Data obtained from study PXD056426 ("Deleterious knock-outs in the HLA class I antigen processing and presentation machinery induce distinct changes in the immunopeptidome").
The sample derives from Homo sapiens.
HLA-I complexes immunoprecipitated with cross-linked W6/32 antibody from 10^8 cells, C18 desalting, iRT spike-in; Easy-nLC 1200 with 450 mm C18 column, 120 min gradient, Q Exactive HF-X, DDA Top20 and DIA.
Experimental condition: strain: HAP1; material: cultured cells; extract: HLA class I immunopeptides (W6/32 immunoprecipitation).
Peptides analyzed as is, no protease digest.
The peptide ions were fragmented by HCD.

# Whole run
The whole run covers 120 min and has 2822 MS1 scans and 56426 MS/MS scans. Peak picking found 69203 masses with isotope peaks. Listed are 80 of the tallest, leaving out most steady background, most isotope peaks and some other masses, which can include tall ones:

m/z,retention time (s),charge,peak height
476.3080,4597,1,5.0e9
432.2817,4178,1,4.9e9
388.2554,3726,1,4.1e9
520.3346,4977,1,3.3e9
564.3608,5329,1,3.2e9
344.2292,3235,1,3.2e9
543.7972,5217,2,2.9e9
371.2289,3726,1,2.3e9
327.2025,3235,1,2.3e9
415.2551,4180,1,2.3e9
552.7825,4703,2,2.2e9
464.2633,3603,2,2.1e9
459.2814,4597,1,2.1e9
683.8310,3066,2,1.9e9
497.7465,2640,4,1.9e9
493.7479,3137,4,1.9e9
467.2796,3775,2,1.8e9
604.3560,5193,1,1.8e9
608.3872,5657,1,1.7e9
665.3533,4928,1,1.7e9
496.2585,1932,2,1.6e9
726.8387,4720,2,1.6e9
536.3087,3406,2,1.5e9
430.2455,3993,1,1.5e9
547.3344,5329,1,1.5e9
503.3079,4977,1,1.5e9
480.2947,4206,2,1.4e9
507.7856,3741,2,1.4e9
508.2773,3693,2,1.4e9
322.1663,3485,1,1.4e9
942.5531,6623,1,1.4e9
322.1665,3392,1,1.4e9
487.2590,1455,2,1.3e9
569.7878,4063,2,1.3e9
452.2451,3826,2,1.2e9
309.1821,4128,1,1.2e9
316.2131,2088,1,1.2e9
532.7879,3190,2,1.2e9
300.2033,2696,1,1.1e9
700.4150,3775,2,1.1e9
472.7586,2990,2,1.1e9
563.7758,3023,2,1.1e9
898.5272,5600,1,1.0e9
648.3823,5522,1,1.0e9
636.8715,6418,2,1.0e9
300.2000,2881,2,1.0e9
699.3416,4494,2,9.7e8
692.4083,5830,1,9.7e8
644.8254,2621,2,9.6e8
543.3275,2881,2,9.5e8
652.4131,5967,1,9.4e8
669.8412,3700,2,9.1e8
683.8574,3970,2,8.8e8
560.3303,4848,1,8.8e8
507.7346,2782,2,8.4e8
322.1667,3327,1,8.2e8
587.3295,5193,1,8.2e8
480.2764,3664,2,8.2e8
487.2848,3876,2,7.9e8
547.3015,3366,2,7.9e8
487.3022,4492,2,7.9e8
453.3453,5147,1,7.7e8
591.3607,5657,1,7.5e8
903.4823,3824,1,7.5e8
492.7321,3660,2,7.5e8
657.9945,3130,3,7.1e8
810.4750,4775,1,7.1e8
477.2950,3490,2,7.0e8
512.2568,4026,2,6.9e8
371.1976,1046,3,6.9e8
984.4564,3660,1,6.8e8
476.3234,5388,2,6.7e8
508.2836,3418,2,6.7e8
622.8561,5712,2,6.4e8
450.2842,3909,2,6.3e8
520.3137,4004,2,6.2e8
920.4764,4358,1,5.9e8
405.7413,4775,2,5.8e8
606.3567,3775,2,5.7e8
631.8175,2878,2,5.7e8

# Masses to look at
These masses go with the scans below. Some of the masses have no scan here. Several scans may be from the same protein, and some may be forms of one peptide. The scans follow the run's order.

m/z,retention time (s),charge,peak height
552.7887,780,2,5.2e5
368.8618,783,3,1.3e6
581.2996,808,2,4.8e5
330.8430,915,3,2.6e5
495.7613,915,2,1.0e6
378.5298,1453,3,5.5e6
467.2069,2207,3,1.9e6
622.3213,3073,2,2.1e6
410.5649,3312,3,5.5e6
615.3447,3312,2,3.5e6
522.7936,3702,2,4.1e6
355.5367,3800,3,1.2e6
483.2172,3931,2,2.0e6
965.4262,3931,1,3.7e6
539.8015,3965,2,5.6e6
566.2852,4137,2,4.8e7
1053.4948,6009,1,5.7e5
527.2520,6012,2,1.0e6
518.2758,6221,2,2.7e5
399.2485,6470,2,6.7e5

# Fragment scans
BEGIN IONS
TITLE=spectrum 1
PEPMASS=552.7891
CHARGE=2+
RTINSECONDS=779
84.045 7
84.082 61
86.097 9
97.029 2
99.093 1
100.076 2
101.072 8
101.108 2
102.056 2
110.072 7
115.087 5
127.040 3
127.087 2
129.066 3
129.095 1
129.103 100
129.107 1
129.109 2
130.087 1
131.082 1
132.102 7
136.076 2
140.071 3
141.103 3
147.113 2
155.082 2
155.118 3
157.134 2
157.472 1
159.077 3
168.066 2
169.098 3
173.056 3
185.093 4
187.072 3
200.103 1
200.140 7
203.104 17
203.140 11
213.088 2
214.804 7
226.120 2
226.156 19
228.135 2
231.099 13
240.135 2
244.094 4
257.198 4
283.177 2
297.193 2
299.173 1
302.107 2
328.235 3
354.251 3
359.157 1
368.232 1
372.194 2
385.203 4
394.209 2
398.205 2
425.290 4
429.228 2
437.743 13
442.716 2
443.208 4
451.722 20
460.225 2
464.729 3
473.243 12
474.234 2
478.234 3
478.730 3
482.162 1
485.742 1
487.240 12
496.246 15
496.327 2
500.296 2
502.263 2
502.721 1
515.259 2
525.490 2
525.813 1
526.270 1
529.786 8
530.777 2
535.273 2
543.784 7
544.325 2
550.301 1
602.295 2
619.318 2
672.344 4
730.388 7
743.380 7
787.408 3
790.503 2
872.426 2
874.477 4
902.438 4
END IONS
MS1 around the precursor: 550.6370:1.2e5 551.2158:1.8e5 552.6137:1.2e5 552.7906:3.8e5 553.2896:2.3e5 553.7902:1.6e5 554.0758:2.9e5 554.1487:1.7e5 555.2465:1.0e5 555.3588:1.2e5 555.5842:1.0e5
Interpreted peaks:
y1: 132.102
y2: 203.140
y8: 874.477
y8++: 437.743
y9++: 502.263
b2: 231.099
b3: 359.157
b4: 515.259
b5: 602.295
b6: 730.388
b7: 787.408
b7++: 394.209
b8: 902.438
b8++: 451.722
b9++: 487.240
y8-NH3++: 429.228
b2-H2O: 213.088
b7-H2O++: 385.203
b8-H2O++: 442.716
b8-NH3++: 443.208
b9-H2O++: 478.234
b9-NH3++: 478.730
a2: 203.104
precursor-H2O++: 543.784
internal-GDA: 244.094
internal-QRSK: 500.296
E-H2O immonium: 84.045
K-NH3 immonium: 84.082
L/I immonium: 86.097
Q immonium: 101.072
K immonium: 101.108
E immonium: 102.056
Assignment: TEQRSKGDAL
ID confidence: almost certain
Protein: BAR/IMD domain-containing adapter protein 2 (BAIAP2, Q9UQB8)

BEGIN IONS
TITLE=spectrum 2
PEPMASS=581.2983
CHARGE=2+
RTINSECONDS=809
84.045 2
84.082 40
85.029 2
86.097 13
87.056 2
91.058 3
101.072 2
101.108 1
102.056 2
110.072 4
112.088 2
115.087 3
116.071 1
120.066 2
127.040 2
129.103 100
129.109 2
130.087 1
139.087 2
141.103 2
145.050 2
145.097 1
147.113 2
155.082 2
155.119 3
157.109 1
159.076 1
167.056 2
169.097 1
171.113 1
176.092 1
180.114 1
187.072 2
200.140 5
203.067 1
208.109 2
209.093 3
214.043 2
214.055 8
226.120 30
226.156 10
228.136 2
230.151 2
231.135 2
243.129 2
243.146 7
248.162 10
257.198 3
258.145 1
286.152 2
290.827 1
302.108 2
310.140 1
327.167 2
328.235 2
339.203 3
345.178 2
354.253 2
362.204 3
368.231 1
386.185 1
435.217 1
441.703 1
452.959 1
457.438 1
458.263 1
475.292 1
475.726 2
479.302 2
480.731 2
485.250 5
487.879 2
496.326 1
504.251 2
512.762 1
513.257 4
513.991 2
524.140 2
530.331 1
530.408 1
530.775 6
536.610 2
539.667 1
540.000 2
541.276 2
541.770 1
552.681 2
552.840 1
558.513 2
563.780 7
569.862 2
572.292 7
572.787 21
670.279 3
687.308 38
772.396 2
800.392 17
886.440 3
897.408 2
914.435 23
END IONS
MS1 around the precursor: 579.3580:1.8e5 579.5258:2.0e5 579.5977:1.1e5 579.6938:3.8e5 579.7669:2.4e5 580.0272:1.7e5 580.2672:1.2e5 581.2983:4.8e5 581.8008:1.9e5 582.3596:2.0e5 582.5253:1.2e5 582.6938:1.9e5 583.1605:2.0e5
Interpreted peaks:
y1: 120.066
y2: 248.162
y3: 362.204
y4: 475.292
b2: 286.152
b4: 485.250
b6: 687.308
b7: 800.392
b8: 914.435
y1-H2O: 102.056
y2-H2O: 230.151
y2-NH3: 231.135
y3-NH3: 345.178
y4-NH3: 458.263
b6-NH3: 670.279
b8-NH3: 897.408
b9-H2O++: 512.762
b9-NH3++: 513.257
a7: 772.396
a8: 886.440
precursor-H2O++: 572.292
precursor-NH3++: 572.787
E-H2O immonium: 84.045
K-NH3 immonium: 84.082
L/I immonium: 86.097
N immonium: 87.056
Q immonium: 101.072
K immonium: 101.108
R-NH3 immonium: 112.088
Assignment: REAQSDLNKT
ID confidence: almost certain
Protein: E3 ubiquitin-protein ligase BRE1A (RNF20, Q5VTR2)

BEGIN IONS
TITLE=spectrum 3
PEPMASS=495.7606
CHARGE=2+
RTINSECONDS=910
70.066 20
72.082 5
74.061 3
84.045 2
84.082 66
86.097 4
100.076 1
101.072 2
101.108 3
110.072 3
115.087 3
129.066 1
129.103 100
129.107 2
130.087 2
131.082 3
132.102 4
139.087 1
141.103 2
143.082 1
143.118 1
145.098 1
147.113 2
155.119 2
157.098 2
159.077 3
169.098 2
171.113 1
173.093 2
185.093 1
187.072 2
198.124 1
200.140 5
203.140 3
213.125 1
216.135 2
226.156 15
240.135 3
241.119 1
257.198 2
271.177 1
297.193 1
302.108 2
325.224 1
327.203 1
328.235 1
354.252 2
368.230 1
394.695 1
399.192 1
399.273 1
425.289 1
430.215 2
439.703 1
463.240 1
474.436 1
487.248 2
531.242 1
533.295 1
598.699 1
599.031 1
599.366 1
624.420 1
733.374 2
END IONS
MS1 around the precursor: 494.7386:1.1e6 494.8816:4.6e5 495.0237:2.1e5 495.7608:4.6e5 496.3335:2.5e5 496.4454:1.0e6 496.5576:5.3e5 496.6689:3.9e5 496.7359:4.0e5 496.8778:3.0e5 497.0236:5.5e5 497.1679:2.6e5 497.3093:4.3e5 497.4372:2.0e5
Interpreted peaks:
y1: 132.102
y2: 203.140
y5: 533.295
y7: 733.374
b7++: 394.695
b8++: 430.215
b2-H2O: 240.135
b2-NH3: 241.119
a1: 101.108
precursor-NH3++: 487.248
E-H2O immonium: 84.045
K-NH3 immonium: 84.082
L/I immonium: 86.097
Assignment: KEAESKDAL
ID confidence: highly likely
Protein: WD repeat and FYVE domain-containing protein 3 (WDFY3, Q8IZQ1)

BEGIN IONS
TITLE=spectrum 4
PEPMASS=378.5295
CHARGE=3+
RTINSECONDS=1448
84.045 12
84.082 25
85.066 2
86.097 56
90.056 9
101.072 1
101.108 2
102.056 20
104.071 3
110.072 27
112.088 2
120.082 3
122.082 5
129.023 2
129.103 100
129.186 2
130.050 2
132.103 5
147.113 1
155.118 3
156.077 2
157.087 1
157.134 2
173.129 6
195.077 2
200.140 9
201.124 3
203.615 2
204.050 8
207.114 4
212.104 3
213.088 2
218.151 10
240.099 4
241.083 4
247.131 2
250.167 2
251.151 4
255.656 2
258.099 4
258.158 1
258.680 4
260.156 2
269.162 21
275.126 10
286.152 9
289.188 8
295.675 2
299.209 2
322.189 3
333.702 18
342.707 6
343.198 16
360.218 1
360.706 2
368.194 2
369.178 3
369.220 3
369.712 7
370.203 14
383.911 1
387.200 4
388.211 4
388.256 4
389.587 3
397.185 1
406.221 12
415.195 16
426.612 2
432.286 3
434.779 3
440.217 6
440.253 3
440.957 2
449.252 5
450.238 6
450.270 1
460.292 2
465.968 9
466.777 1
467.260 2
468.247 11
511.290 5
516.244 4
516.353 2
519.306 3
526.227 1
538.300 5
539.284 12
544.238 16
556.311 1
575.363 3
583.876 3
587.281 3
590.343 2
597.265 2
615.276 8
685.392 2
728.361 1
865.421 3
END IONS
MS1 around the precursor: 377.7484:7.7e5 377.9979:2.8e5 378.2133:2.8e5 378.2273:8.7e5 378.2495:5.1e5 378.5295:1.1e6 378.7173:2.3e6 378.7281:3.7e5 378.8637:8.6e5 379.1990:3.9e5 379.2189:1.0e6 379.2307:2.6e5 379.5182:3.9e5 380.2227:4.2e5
Interpreted peaks:
y1: 132.103
y2: 269.162
y3: 406.221
y3++: 203.615
y4: 519.306
y4++: 260.156
y5: 590.343
y5++: 295.675
b2: 286.152
b3: 415.195
b4: 544.238
b5: 615.276
b6: 728.361
b7: 865.421
y2-H2O: 251.151
y3-H2O: 388.211
b3-H2O: 397.185
b4-H2O: 526.227
b5-H2O: 597.265
a2: 258.158
a3: 387.200
a4: 516.244
a5: 587.281
internal-AIH: 322.189
E-H2O immonium: 84.045
L/I immonium: 86.097
E immonium: 102.056
H immonium: 110.072
R-NH3 immonium: 112.088
Assignment: REEEAIHHL
ID confidence: almost certain
Protein: Protocadherin gamma-A10 (PCDHGA10, Q9Y5H3)

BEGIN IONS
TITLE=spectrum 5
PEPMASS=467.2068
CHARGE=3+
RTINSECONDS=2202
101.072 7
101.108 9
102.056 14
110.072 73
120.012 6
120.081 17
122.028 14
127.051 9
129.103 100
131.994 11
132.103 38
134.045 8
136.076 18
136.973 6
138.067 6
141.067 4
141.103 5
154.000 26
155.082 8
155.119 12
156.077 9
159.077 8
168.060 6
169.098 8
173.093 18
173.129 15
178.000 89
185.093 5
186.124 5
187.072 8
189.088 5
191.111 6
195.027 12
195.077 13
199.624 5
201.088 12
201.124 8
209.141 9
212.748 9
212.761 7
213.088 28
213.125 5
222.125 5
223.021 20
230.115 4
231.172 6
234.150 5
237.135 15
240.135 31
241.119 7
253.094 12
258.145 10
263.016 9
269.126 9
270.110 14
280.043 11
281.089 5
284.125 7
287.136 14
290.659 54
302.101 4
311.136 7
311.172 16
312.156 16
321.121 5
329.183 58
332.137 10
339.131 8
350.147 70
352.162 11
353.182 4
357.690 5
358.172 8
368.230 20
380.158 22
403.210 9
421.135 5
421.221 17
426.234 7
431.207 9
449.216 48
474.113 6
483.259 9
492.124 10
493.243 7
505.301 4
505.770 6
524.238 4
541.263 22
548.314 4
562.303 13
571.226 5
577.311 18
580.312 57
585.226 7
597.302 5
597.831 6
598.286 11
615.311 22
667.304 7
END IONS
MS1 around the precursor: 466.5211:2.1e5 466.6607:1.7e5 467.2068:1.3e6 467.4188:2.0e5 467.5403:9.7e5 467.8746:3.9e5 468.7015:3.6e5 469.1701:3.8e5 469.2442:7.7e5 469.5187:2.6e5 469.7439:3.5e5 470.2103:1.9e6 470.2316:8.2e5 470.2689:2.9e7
Interpreted peaks: none
Assignment: unidentified

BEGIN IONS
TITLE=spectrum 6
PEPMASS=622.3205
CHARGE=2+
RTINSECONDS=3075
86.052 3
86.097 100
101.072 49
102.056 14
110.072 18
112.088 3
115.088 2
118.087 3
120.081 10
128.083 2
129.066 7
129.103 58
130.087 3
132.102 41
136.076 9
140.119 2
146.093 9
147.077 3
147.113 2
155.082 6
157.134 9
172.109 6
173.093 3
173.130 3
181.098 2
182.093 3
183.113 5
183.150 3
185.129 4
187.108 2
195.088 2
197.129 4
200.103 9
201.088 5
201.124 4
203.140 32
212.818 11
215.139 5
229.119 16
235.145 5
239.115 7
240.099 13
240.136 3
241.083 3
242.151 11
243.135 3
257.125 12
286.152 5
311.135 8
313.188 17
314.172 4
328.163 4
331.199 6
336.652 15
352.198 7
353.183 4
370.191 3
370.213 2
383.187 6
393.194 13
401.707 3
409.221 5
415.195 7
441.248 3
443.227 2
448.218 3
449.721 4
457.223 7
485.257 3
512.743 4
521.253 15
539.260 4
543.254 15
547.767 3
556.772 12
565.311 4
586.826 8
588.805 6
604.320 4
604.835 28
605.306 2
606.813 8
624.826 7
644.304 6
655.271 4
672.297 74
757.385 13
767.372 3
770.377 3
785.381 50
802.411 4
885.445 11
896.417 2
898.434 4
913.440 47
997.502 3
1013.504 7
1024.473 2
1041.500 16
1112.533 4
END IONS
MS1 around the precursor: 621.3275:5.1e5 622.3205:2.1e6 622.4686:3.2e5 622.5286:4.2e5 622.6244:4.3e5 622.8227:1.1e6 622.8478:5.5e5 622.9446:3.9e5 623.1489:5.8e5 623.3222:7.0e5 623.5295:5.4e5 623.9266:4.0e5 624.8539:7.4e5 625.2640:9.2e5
Interpreted peaks:
y1: 132.102
y2: 203.140
y3: 331.199
b2: 286.152
b3: 415.195
b4: 543.254
b5: 672.297
b5++: 336.652
b6: 785.381
b6++: 393.194
b7: 913.440
b7++: 457.223
b8: 1041.500
b8++: 521.253
b9: 1112.533
b9++: 556.772
y2-H2O: 185.129
y3-H2O: 313.188
y3-NH3: 314.172
y4-H2O: 441.248
b5-NH3: 655.271
b6-H2O: 767.372
b7-NH3: 896.417
b7-H2O++: 448.218
b8-NH3: 1024.473
b8-NH3++: 512.743
b9-H2O++: 547.767
a5: 644.304
a6: 757.385
a7: 885.445
a8: 1013.504
internal-QA-CO: 172.109
internal-QA: 200.103
internal-EL-CO: 215.139
internal-LQ: 242.151
internal-EL: 243.135
internal-QQ: 257.125
internal-QQA: 328.163
L/I immonium: 86.097
Q immonium: 101.072
E immonium: 102.056
R-NH3 immonium: 112.088
Assignment: REEQELQQAL
ID confidence: almost certain
Protein: Ubiquitin carboxyl-terminal hydrolase 37 (USP37, Q86T82)

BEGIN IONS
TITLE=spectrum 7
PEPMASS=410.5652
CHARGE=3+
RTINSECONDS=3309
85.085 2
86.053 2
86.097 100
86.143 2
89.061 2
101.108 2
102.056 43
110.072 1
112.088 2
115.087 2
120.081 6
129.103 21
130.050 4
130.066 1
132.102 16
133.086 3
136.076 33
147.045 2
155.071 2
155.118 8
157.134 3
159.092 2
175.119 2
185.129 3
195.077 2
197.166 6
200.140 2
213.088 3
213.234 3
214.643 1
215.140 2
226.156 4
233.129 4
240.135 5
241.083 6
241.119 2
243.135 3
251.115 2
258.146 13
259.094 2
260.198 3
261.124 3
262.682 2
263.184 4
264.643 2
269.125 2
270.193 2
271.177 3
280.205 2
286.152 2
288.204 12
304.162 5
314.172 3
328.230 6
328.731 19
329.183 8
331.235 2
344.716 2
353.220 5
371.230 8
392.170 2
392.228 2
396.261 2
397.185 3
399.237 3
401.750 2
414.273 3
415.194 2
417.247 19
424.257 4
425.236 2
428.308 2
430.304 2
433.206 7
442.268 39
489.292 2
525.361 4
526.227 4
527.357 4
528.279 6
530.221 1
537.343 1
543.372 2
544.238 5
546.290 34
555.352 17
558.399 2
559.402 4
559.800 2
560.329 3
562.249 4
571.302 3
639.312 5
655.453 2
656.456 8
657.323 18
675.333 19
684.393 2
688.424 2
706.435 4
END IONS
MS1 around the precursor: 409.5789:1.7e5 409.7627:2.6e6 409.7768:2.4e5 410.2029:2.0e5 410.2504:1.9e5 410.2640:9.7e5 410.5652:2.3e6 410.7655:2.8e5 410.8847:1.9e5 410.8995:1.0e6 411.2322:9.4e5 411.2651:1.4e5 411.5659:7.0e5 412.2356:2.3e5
Interpreted peaks:
y1: 132.102
y2: 288.204
y3: 417.247
y4: 546.290
y5: 675.333
b2: 258.146
b3: 371.230
b4: 442.268
b5: 555.352
b6: 684.393
y2-H2O: 270.193
y2-NH3: 271.177
y3-H2O: 399.237
y4-H2O: 528.279
y4-H2O++: 264.643
y5-H2O: 657.323
b2-H2O: 240.135
b2-NH3: 241.119
b3-H2O: 353.220
b4-H2O: 424.257
b5-H2O: 537.343
a1: 101.108
a4: 414.273
a5: 527.357
internal-LA-CO: 157.134
internal-LA: 185.129
internal-EL-CO: 215.140
internal-EE-H2O: 241.083
internal-EL: 243.135
internal-EE: 259.094
internal-ER: 286.152
internal-ELA: 314.172
internal-EER-H2O: 397.185
internal-EER: 415.194
internal-EEER: 544.238
L/I immonium: 86.097
E immonium: 102.056
R-NH3 immonium: 112.088
Assignment: KELALEEERL
ID confidence: almost certain
Protein: Beclin-1 (BECN1, Q14457)

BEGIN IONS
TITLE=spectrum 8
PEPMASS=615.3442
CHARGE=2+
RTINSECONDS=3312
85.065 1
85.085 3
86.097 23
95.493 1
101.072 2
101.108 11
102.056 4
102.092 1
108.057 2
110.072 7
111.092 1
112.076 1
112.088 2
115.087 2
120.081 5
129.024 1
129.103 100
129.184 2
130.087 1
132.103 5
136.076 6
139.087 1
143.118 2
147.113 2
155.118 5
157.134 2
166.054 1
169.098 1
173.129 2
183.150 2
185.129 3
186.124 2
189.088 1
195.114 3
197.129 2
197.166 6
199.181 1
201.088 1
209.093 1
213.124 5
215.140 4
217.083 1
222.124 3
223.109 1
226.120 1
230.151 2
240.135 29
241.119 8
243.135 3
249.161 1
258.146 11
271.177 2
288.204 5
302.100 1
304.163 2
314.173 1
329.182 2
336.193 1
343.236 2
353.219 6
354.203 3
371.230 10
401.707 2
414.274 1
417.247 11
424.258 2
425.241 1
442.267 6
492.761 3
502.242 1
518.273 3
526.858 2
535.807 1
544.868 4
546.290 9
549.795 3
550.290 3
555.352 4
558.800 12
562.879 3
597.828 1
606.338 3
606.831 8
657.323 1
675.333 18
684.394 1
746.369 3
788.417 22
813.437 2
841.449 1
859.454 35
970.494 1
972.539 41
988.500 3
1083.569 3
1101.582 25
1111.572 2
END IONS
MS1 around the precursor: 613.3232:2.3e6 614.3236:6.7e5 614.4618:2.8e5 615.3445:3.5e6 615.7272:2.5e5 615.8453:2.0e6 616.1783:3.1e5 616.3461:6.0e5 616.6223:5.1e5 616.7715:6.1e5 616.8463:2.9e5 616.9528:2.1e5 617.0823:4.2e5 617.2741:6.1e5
The same neutral mass as scan 7, at another charge and at about the same time. The peaks in common include that scan's b4, b5, b6, y1, y2, y3, y4 and y5.
Interpreted peaks:
y1: 132.103
y2: 288.204
y3: 417.247
y4: 546.290
y5: 675.333
y6: 788.417
y7: 859.454
y8: 972.539
y9: 1101.582
b2: 258.146
b3: 371.230
b4: 442.267
b5: 555.352
b6: 684.394
b7: 813.437
b9++: 549.795
y2-NH3: 271.177
y5-H2O: 657.323
y7-H2O: 841.449
y9-H2O: 1083.569
b2-H2O: 240.135
b2-NH3: 241.119
b3-H2O: 353.219
b3-NH3: 354.203
b4-H2O: 424.258
b4-NH3: 425.241
a1: 101.108
a2: 230.151
a3: 343.236
a4: 414.274
precursor-H2O++: 606.338
precursor-NH3++: 606.831
internal-LA-CO: 157.134
internal-LA: 185.129
internal-EL-CO: 215.140
internal-EL: 243.135
internal-ELA: 314.173
L/I immonium: 86.097
E immonium: 102.056
R-NH3 immonium: 112.088
Assignment: KELALEEERL
ID confidence: almost certain
Protein: Beclin-1 (BECN1, Q14457)

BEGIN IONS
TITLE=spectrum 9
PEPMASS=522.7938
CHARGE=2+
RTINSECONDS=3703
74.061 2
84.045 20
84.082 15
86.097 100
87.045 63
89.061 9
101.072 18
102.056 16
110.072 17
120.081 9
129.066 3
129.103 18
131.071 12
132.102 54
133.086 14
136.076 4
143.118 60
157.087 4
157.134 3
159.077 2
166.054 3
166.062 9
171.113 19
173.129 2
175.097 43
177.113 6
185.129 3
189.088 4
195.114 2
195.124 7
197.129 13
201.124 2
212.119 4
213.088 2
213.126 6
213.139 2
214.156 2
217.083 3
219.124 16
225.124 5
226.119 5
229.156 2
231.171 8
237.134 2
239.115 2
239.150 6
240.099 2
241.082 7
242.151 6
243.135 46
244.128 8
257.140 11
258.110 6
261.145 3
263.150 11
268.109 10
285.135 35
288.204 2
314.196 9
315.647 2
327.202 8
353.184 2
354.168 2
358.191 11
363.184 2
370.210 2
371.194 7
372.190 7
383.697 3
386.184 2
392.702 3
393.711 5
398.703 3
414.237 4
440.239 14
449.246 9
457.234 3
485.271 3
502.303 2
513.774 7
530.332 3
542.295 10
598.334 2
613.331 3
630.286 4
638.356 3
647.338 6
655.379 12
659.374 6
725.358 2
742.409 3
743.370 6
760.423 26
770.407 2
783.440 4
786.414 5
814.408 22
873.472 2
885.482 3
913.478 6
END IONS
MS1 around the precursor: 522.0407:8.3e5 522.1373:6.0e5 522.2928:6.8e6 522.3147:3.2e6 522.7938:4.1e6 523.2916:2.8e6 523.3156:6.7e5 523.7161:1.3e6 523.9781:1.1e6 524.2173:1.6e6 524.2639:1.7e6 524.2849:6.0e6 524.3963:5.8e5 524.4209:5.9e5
Interpreted peaks:
y1: 132.102
y2: 231.171
b2: 217.083
b5: 630.286
b5++: 315.647
b6: 743.370
b6++: 372.190
b7: 814.408
b8: 913.478
b6-H2O: 725.358
b6-H2O++: 363.184
b7-H2O++: 398.703
a2: 189.088
a7: 786.414
a8: 885.482
E-H2O immonium: 84.045
L/I immonium: 86.097
Q immonium: 101.072
E immonium: 102.056
Assignment: SEERQLAVL
ID confidence: highly likely
Protein: Ubiquitin-protein ligase E3C (UBE3C, Q15386)

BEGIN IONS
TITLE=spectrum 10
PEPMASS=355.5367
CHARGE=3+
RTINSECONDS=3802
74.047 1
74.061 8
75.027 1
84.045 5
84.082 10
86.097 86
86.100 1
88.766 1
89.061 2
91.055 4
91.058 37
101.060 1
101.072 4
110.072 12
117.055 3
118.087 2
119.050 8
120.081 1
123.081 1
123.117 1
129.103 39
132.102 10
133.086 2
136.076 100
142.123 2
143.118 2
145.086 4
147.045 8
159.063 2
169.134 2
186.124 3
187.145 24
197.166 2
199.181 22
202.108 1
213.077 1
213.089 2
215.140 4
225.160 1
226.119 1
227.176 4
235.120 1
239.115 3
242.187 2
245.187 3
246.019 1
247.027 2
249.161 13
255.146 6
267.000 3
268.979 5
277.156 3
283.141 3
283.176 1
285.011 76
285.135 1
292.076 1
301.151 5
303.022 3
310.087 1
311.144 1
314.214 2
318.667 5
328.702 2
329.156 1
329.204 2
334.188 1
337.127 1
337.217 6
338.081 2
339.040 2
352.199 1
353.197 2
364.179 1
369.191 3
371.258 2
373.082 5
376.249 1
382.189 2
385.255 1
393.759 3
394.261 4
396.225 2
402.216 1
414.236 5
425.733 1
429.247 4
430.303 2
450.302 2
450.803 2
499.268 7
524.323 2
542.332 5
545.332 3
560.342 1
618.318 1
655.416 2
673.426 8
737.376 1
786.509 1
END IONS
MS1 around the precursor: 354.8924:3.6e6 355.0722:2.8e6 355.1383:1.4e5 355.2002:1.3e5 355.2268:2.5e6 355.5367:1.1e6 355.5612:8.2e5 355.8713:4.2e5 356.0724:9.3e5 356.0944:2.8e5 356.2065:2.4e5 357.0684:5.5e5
Interpreted peaks:
y1: 118.087
y2: 255.146
y3: 402.216
y4: 499.268
y5++: 318.667
y6: 737.376
y6++: 369.191
y7++: 425.733
b2: 215.140
a1: 74.061
a2: 187.145
internal-ITH-H2O: 334.188
internal-ITH: 352.199
internal-HPF: 382.189
L/I immonium: 86.097
H immonium: 110.072
F immonium: 120.081
Assignment: TLITHPFHV
ID confidence: almost certain
Protein: Mitochondrial carrier homolog 2 (MTCH2, Q9Y6C9)

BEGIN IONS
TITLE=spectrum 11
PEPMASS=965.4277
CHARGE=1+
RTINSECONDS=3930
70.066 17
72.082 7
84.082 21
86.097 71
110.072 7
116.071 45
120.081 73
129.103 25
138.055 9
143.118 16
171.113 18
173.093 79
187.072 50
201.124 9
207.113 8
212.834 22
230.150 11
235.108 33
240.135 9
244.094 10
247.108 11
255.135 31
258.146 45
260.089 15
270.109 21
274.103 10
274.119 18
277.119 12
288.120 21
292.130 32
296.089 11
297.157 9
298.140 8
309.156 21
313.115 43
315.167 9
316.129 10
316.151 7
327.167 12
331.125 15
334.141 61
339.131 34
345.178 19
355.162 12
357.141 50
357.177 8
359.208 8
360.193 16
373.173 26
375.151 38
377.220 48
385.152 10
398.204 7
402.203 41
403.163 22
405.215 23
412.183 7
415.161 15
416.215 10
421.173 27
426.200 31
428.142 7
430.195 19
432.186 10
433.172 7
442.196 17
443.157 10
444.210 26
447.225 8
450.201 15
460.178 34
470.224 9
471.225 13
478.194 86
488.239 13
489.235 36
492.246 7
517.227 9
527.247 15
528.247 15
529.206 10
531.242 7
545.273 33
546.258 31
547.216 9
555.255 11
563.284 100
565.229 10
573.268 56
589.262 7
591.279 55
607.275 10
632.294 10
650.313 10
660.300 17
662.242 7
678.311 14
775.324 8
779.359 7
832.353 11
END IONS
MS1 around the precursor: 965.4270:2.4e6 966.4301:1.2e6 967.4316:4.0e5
Interpreted peaks:
y1: 116.071
y2: 173.093
y3: 288.120
y4: 375.151
y5: 488.239
y7: 632.294
y8: 779.359
b2: 187.072
b3: 334.141
b4: 421.173
b5: 478.194
b6: 591.279
b7: 678.311
y3-H2O: 270.109
y4-H2O: 357.141
y5-H2O: 470.224
y6-H2O: 527.247
b6-H2O: 573.268
b7-H2O: 660.300
b8-H2O: 775.324
b9-H2O: 832.353
a5: 450.201
a6: 563.284
a7: 650.313
internal-SGI-H2O: 240.135
internal-SGI: 258.146
internal-SDG: 260.089
internal-FSG-H2O: 274.119
internal-FSG: 292.130
internal-ISD-H2O: 298.140
internal-ISD: 316.151
internal-SGIS: 345.178
internal-GISD: 373.173
internal-FSGI: 405.215
P immonium: 70.066
L/I immonium: 86.097
F immonium: 120.081
Assignment: GEFSGISDGP
ID confidence: almost certain
Protein: Poly(A)-specific ribonuclease PARN (PARN, O95453)

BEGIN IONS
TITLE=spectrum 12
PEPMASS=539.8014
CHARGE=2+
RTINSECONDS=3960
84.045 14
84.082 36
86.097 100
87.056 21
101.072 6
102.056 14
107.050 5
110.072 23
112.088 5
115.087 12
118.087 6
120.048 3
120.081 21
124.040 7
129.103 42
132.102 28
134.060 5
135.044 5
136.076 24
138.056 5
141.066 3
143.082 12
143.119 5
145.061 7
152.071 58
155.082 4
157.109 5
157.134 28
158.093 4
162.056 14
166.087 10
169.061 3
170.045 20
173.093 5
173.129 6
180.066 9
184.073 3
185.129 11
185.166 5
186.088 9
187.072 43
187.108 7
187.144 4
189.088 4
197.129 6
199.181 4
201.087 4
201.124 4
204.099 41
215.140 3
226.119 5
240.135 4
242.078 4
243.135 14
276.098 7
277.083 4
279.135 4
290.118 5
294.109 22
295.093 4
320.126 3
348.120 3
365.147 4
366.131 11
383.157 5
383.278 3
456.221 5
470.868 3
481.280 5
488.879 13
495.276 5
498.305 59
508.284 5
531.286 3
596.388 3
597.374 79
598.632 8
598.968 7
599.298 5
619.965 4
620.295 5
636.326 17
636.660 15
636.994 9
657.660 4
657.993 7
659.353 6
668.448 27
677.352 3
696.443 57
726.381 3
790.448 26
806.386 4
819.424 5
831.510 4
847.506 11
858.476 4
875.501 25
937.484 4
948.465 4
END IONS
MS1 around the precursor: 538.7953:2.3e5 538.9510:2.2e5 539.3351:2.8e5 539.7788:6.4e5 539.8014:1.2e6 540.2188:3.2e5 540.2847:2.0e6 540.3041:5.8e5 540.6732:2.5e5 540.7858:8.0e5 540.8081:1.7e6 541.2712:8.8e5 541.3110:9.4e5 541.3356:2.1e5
Interpreted peaks: none
Assignment: not identified

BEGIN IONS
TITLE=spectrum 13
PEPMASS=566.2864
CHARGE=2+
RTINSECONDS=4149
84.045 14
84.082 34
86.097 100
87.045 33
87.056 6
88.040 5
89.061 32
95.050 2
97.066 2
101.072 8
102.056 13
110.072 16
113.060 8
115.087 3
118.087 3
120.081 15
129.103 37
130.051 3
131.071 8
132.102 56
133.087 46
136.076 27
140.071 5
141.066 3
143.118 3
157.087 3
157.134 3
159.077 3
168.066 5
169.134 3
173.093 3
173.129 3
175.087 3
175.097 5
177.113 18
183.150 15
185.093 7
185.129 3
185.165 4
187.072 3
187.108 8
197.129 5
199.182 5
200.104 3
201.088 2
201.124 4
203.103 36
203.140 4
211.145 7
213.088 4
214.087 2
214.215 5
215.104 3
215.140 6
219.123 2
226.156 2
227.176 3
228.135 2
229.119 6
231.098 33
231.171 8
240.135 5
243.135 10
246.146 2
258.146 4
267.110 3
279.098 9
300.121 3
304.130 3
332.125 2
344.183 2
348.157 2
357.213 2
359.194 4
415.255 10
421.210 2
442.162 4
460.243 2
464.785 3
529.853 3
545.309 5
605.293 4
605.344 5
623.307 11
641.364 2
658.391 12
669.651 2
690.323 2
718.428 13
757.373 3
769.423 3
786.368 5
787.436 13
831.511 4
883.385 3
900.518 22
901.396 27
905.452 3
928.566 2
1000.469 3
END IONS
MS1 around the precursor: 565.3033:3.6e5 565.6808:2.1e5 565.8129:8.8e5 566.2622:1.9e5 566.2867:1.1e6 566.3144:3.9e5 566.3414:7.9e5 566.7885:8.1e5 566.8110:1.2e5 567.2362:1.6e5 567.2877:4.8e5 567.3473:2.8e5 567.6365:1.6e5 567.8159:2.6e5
Interpreted peaks:
y1: 132.102
y2: 231.171
b2: 258.146
b3: 359.194
b4: 460.243
b5: 623.307
b6: 786.368
b7: 901.396
b8: 1000.469
b2-H2O: 240.135
b5-H2O: 605.293
b7-H2O: 883.385
internal-YYD: 442.162
E-H2O immonium: 84.045
K-NH3 immonium: 84.082
L/I immonium: 86.097
D immonium: 88.040
E immonium: 102.056
Y immonium: 136.076
Assignment: KETTYYDVL
ID confidence: almost certain
Protein: DnaJ homolog subfamily A member 1 (DNAJA1, P31689)

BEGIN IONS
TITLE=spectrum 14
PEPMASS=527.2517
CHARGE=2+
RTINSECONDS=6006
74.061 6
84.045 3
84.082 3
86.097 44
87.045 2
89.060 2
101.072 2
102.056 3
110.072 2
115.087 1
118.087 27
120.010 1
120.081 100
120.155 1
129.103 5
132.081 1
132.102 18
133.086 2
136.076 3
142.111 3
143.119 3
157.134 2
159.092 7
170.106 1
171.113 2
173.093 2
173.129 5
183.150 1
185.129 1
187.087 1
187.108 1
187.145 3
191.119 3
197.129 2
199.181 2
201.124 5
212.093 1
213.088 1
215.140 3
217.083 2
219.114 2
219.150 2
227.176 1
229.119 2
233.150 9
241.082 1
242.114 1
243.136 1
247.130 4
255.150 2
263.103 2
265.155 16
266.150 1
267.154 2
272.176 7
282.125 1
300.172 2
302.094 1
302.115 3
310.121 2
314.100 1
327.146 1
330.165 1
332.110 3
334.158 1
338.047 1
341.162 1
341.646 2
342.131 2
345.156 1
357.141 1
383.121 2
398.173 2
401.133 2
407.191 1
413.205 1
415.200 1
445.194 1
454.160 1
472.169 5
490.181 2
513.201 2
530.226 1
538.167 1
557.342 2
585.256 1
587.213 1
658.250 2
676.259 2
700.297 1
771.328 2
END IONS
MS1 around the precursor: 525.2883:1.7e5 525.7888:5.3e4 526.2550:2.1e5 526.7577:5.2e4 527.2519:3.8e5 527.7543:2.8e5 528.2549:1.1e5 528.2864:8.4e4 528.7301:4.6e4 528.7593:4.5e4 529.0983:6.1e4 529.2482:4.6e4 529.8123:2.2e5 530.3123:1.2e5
Interpreted peaks:
y1: 118.087
y2: 265.155
b2: 300.172
b3: 415.200
b4: 530.226
b6-H2O: 700.297
b7-H2O: 771.328
a2: 272.176
internal-AF-CO: 191.119
internal-ID-CO: 201.124
internal-DT: 217.083
internal-AF: 219.114
internal-ID: 229.119
internal-DDT-H2O: 314.100
internal-DDT: 332.110
internal-TSAF: 407.191
internal-IDDT: 445.194
T immonium: 74.061
L/I immonium: 86.097
F immonium: 120.081
W immonium: 159.092
Assignment: WIDDTSAFV
ID confidence: almost certain
Protein: Poly(A)-specific ribonuclease PARN (PARN, O95453)

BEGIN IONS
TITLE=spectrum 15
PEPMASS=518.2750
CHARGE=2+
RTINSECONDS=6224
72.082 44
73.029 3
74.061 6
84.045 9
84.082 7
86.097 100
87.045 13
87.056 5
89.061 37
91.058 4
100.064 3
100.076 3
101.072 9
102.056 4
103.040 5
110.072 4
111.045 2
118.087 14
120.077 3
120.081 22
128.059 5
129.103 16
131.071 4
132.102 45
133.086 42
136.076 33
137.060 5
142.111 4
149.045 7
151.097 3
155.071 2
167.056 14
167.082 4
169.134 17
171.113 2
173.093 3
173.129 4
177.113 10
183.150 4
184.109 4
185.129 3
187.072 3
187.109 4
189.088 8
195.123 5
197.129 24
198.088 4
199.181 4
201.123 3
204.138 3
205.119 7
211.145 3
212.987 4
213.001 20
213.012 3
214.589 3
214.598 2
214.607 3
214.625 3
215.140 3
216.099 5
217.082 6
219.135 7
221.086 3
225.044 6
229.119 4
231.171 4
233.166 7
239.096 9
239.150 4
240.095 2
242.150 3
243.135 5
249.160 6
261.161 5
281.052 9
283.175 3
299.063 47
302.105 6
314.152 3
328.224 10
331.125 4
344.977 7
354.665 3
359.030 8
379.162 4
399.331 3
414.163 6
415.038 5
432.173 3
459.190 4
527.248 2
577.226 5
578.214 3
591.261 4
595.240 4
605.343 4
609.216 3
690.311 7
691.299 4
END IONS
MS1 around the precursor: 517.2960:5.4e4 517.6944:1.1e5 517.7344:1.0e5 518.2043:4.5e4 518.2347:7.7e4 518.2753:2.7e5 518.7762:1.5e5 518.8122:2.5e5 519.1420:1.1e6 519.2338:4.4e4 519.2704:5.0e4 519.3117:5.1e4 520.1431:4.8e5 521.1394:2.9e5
Interpreted peaks:
y1: 132.102
y2: 231.171
y3: 328.224
b2: 217.082
b3: 331.125
b4: 432.173
b5: 595.240
b4-H2O: 414.163
b5-H2O: 577.226
b5-NH3: 578.214
b6-H2O: 690.311
b6-NH3: 691.299
a2: 189.088
internal-NTY: 379.162
V immonium: 72.082
T immonium: 74.061
E-H2O immonium: 84.045
L/I immonium: 86.097
N immonium: 87.056
E immonium: 102.056
Y immonium: 136.076
Assignment: SENTYLPVL
ID confidence: almost certain
Protein: Ubiquitin-protein ligase E3C (UBE3C, Q15386)

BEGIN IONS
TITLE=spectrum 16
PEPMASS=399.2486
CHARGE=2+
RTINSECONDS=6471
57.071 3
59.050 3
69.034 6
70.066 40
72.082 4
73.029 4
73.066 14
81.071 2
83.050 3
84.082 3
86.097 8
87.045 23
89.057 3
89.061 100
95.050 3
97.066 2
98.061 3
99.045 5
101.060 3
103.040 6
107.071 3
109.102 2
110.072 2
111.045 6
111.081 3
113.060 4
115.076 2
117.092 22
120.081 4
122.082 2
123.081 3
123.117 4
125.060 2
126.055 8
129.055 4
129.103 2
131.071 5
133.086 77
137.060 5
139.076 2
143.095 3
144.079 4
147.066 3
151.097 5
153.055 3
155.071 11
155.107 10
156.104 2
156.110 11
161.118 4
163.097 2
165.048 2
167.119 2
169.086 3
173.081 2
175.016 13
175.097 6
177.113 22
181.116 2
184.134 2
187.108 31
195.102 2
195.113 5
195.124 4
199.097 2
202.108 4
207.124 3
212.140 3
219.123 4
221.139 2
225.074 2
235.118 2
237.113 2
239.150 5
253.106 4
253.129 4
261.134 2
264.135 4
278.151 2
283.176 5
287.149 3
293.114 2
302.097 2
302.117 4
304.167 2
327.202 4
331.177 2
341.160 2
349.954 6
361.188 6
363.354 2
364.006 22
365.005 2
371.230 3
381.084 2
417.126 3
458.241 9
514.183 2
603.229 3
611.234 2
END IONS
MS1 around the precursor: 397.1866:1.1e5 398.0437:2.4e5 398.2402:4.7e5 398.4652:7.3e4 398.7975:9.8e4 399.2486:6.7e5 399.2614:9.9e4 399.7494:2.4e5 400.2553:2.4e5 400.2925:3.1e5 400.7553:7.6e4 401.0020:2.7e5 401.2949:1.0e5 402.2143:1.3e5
Interpreted peaks: none
Assignment: unidentified

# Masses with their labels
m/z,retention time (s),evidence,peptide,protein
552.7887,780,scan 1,TEQRSKGDAL,BAIAP2
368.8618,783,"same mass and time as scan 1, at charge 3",TEQRSKGDAL,BAIAP2
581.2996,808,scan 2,REAQSDLNKT,RNF20
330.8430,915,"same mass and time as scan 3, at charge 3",KEAESKDAL,WDFY3
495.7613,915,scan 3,KEAESKDAL,WDFY3
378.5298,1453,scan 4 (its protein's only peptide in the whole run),REEEAIHHL,PCDHGA10 (rests on one peptide)
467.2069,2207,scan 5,unassigned,-
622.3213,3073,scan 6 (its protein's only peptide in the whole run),REEQELQQAL,USP37 (rests on one peptide)
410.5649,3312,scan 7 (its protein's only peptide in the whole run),KELALEEERL,BECN1 (rests on one peptide)
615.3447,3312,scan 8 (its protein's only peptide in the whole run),KELALEEERL,BECN1 (rests on one peptide)
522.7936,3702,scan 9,SEERQLAVL,UBE3C
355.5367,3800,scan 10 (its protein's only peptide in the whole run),TLITHPFHV,MTCH2 (rests on one peptide)
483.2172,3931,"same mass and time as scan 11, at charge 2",GEFSGISDGP,PARN
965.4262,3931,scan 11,GEFSGISDGP,PARN
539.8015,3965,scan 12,unassigned,-
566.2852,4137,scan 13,KETTYYDVL,DNAJA1
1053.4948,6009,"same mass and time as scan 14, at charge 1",WIDDTSAFV,PARN
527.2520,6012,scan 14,WIDDTSAFV,PARN
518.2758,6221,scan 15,SENTYLPVL,UBE3C
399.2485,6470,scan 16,unassigned,-

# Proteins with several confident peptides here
- Scans 9 and 15: 2 peptides of Ubiquitin-protein ligase E3C (UBE3C, Q15386). These scans cover residues 177-185 and 678-686 of its 1083 residues.
- Scans 11 and 14: 2 peptides of Poly(A)-specific ribonuclease PARN (PARN, O95453). These scans cover residues 29-38 and 475-483 of its 639 residues.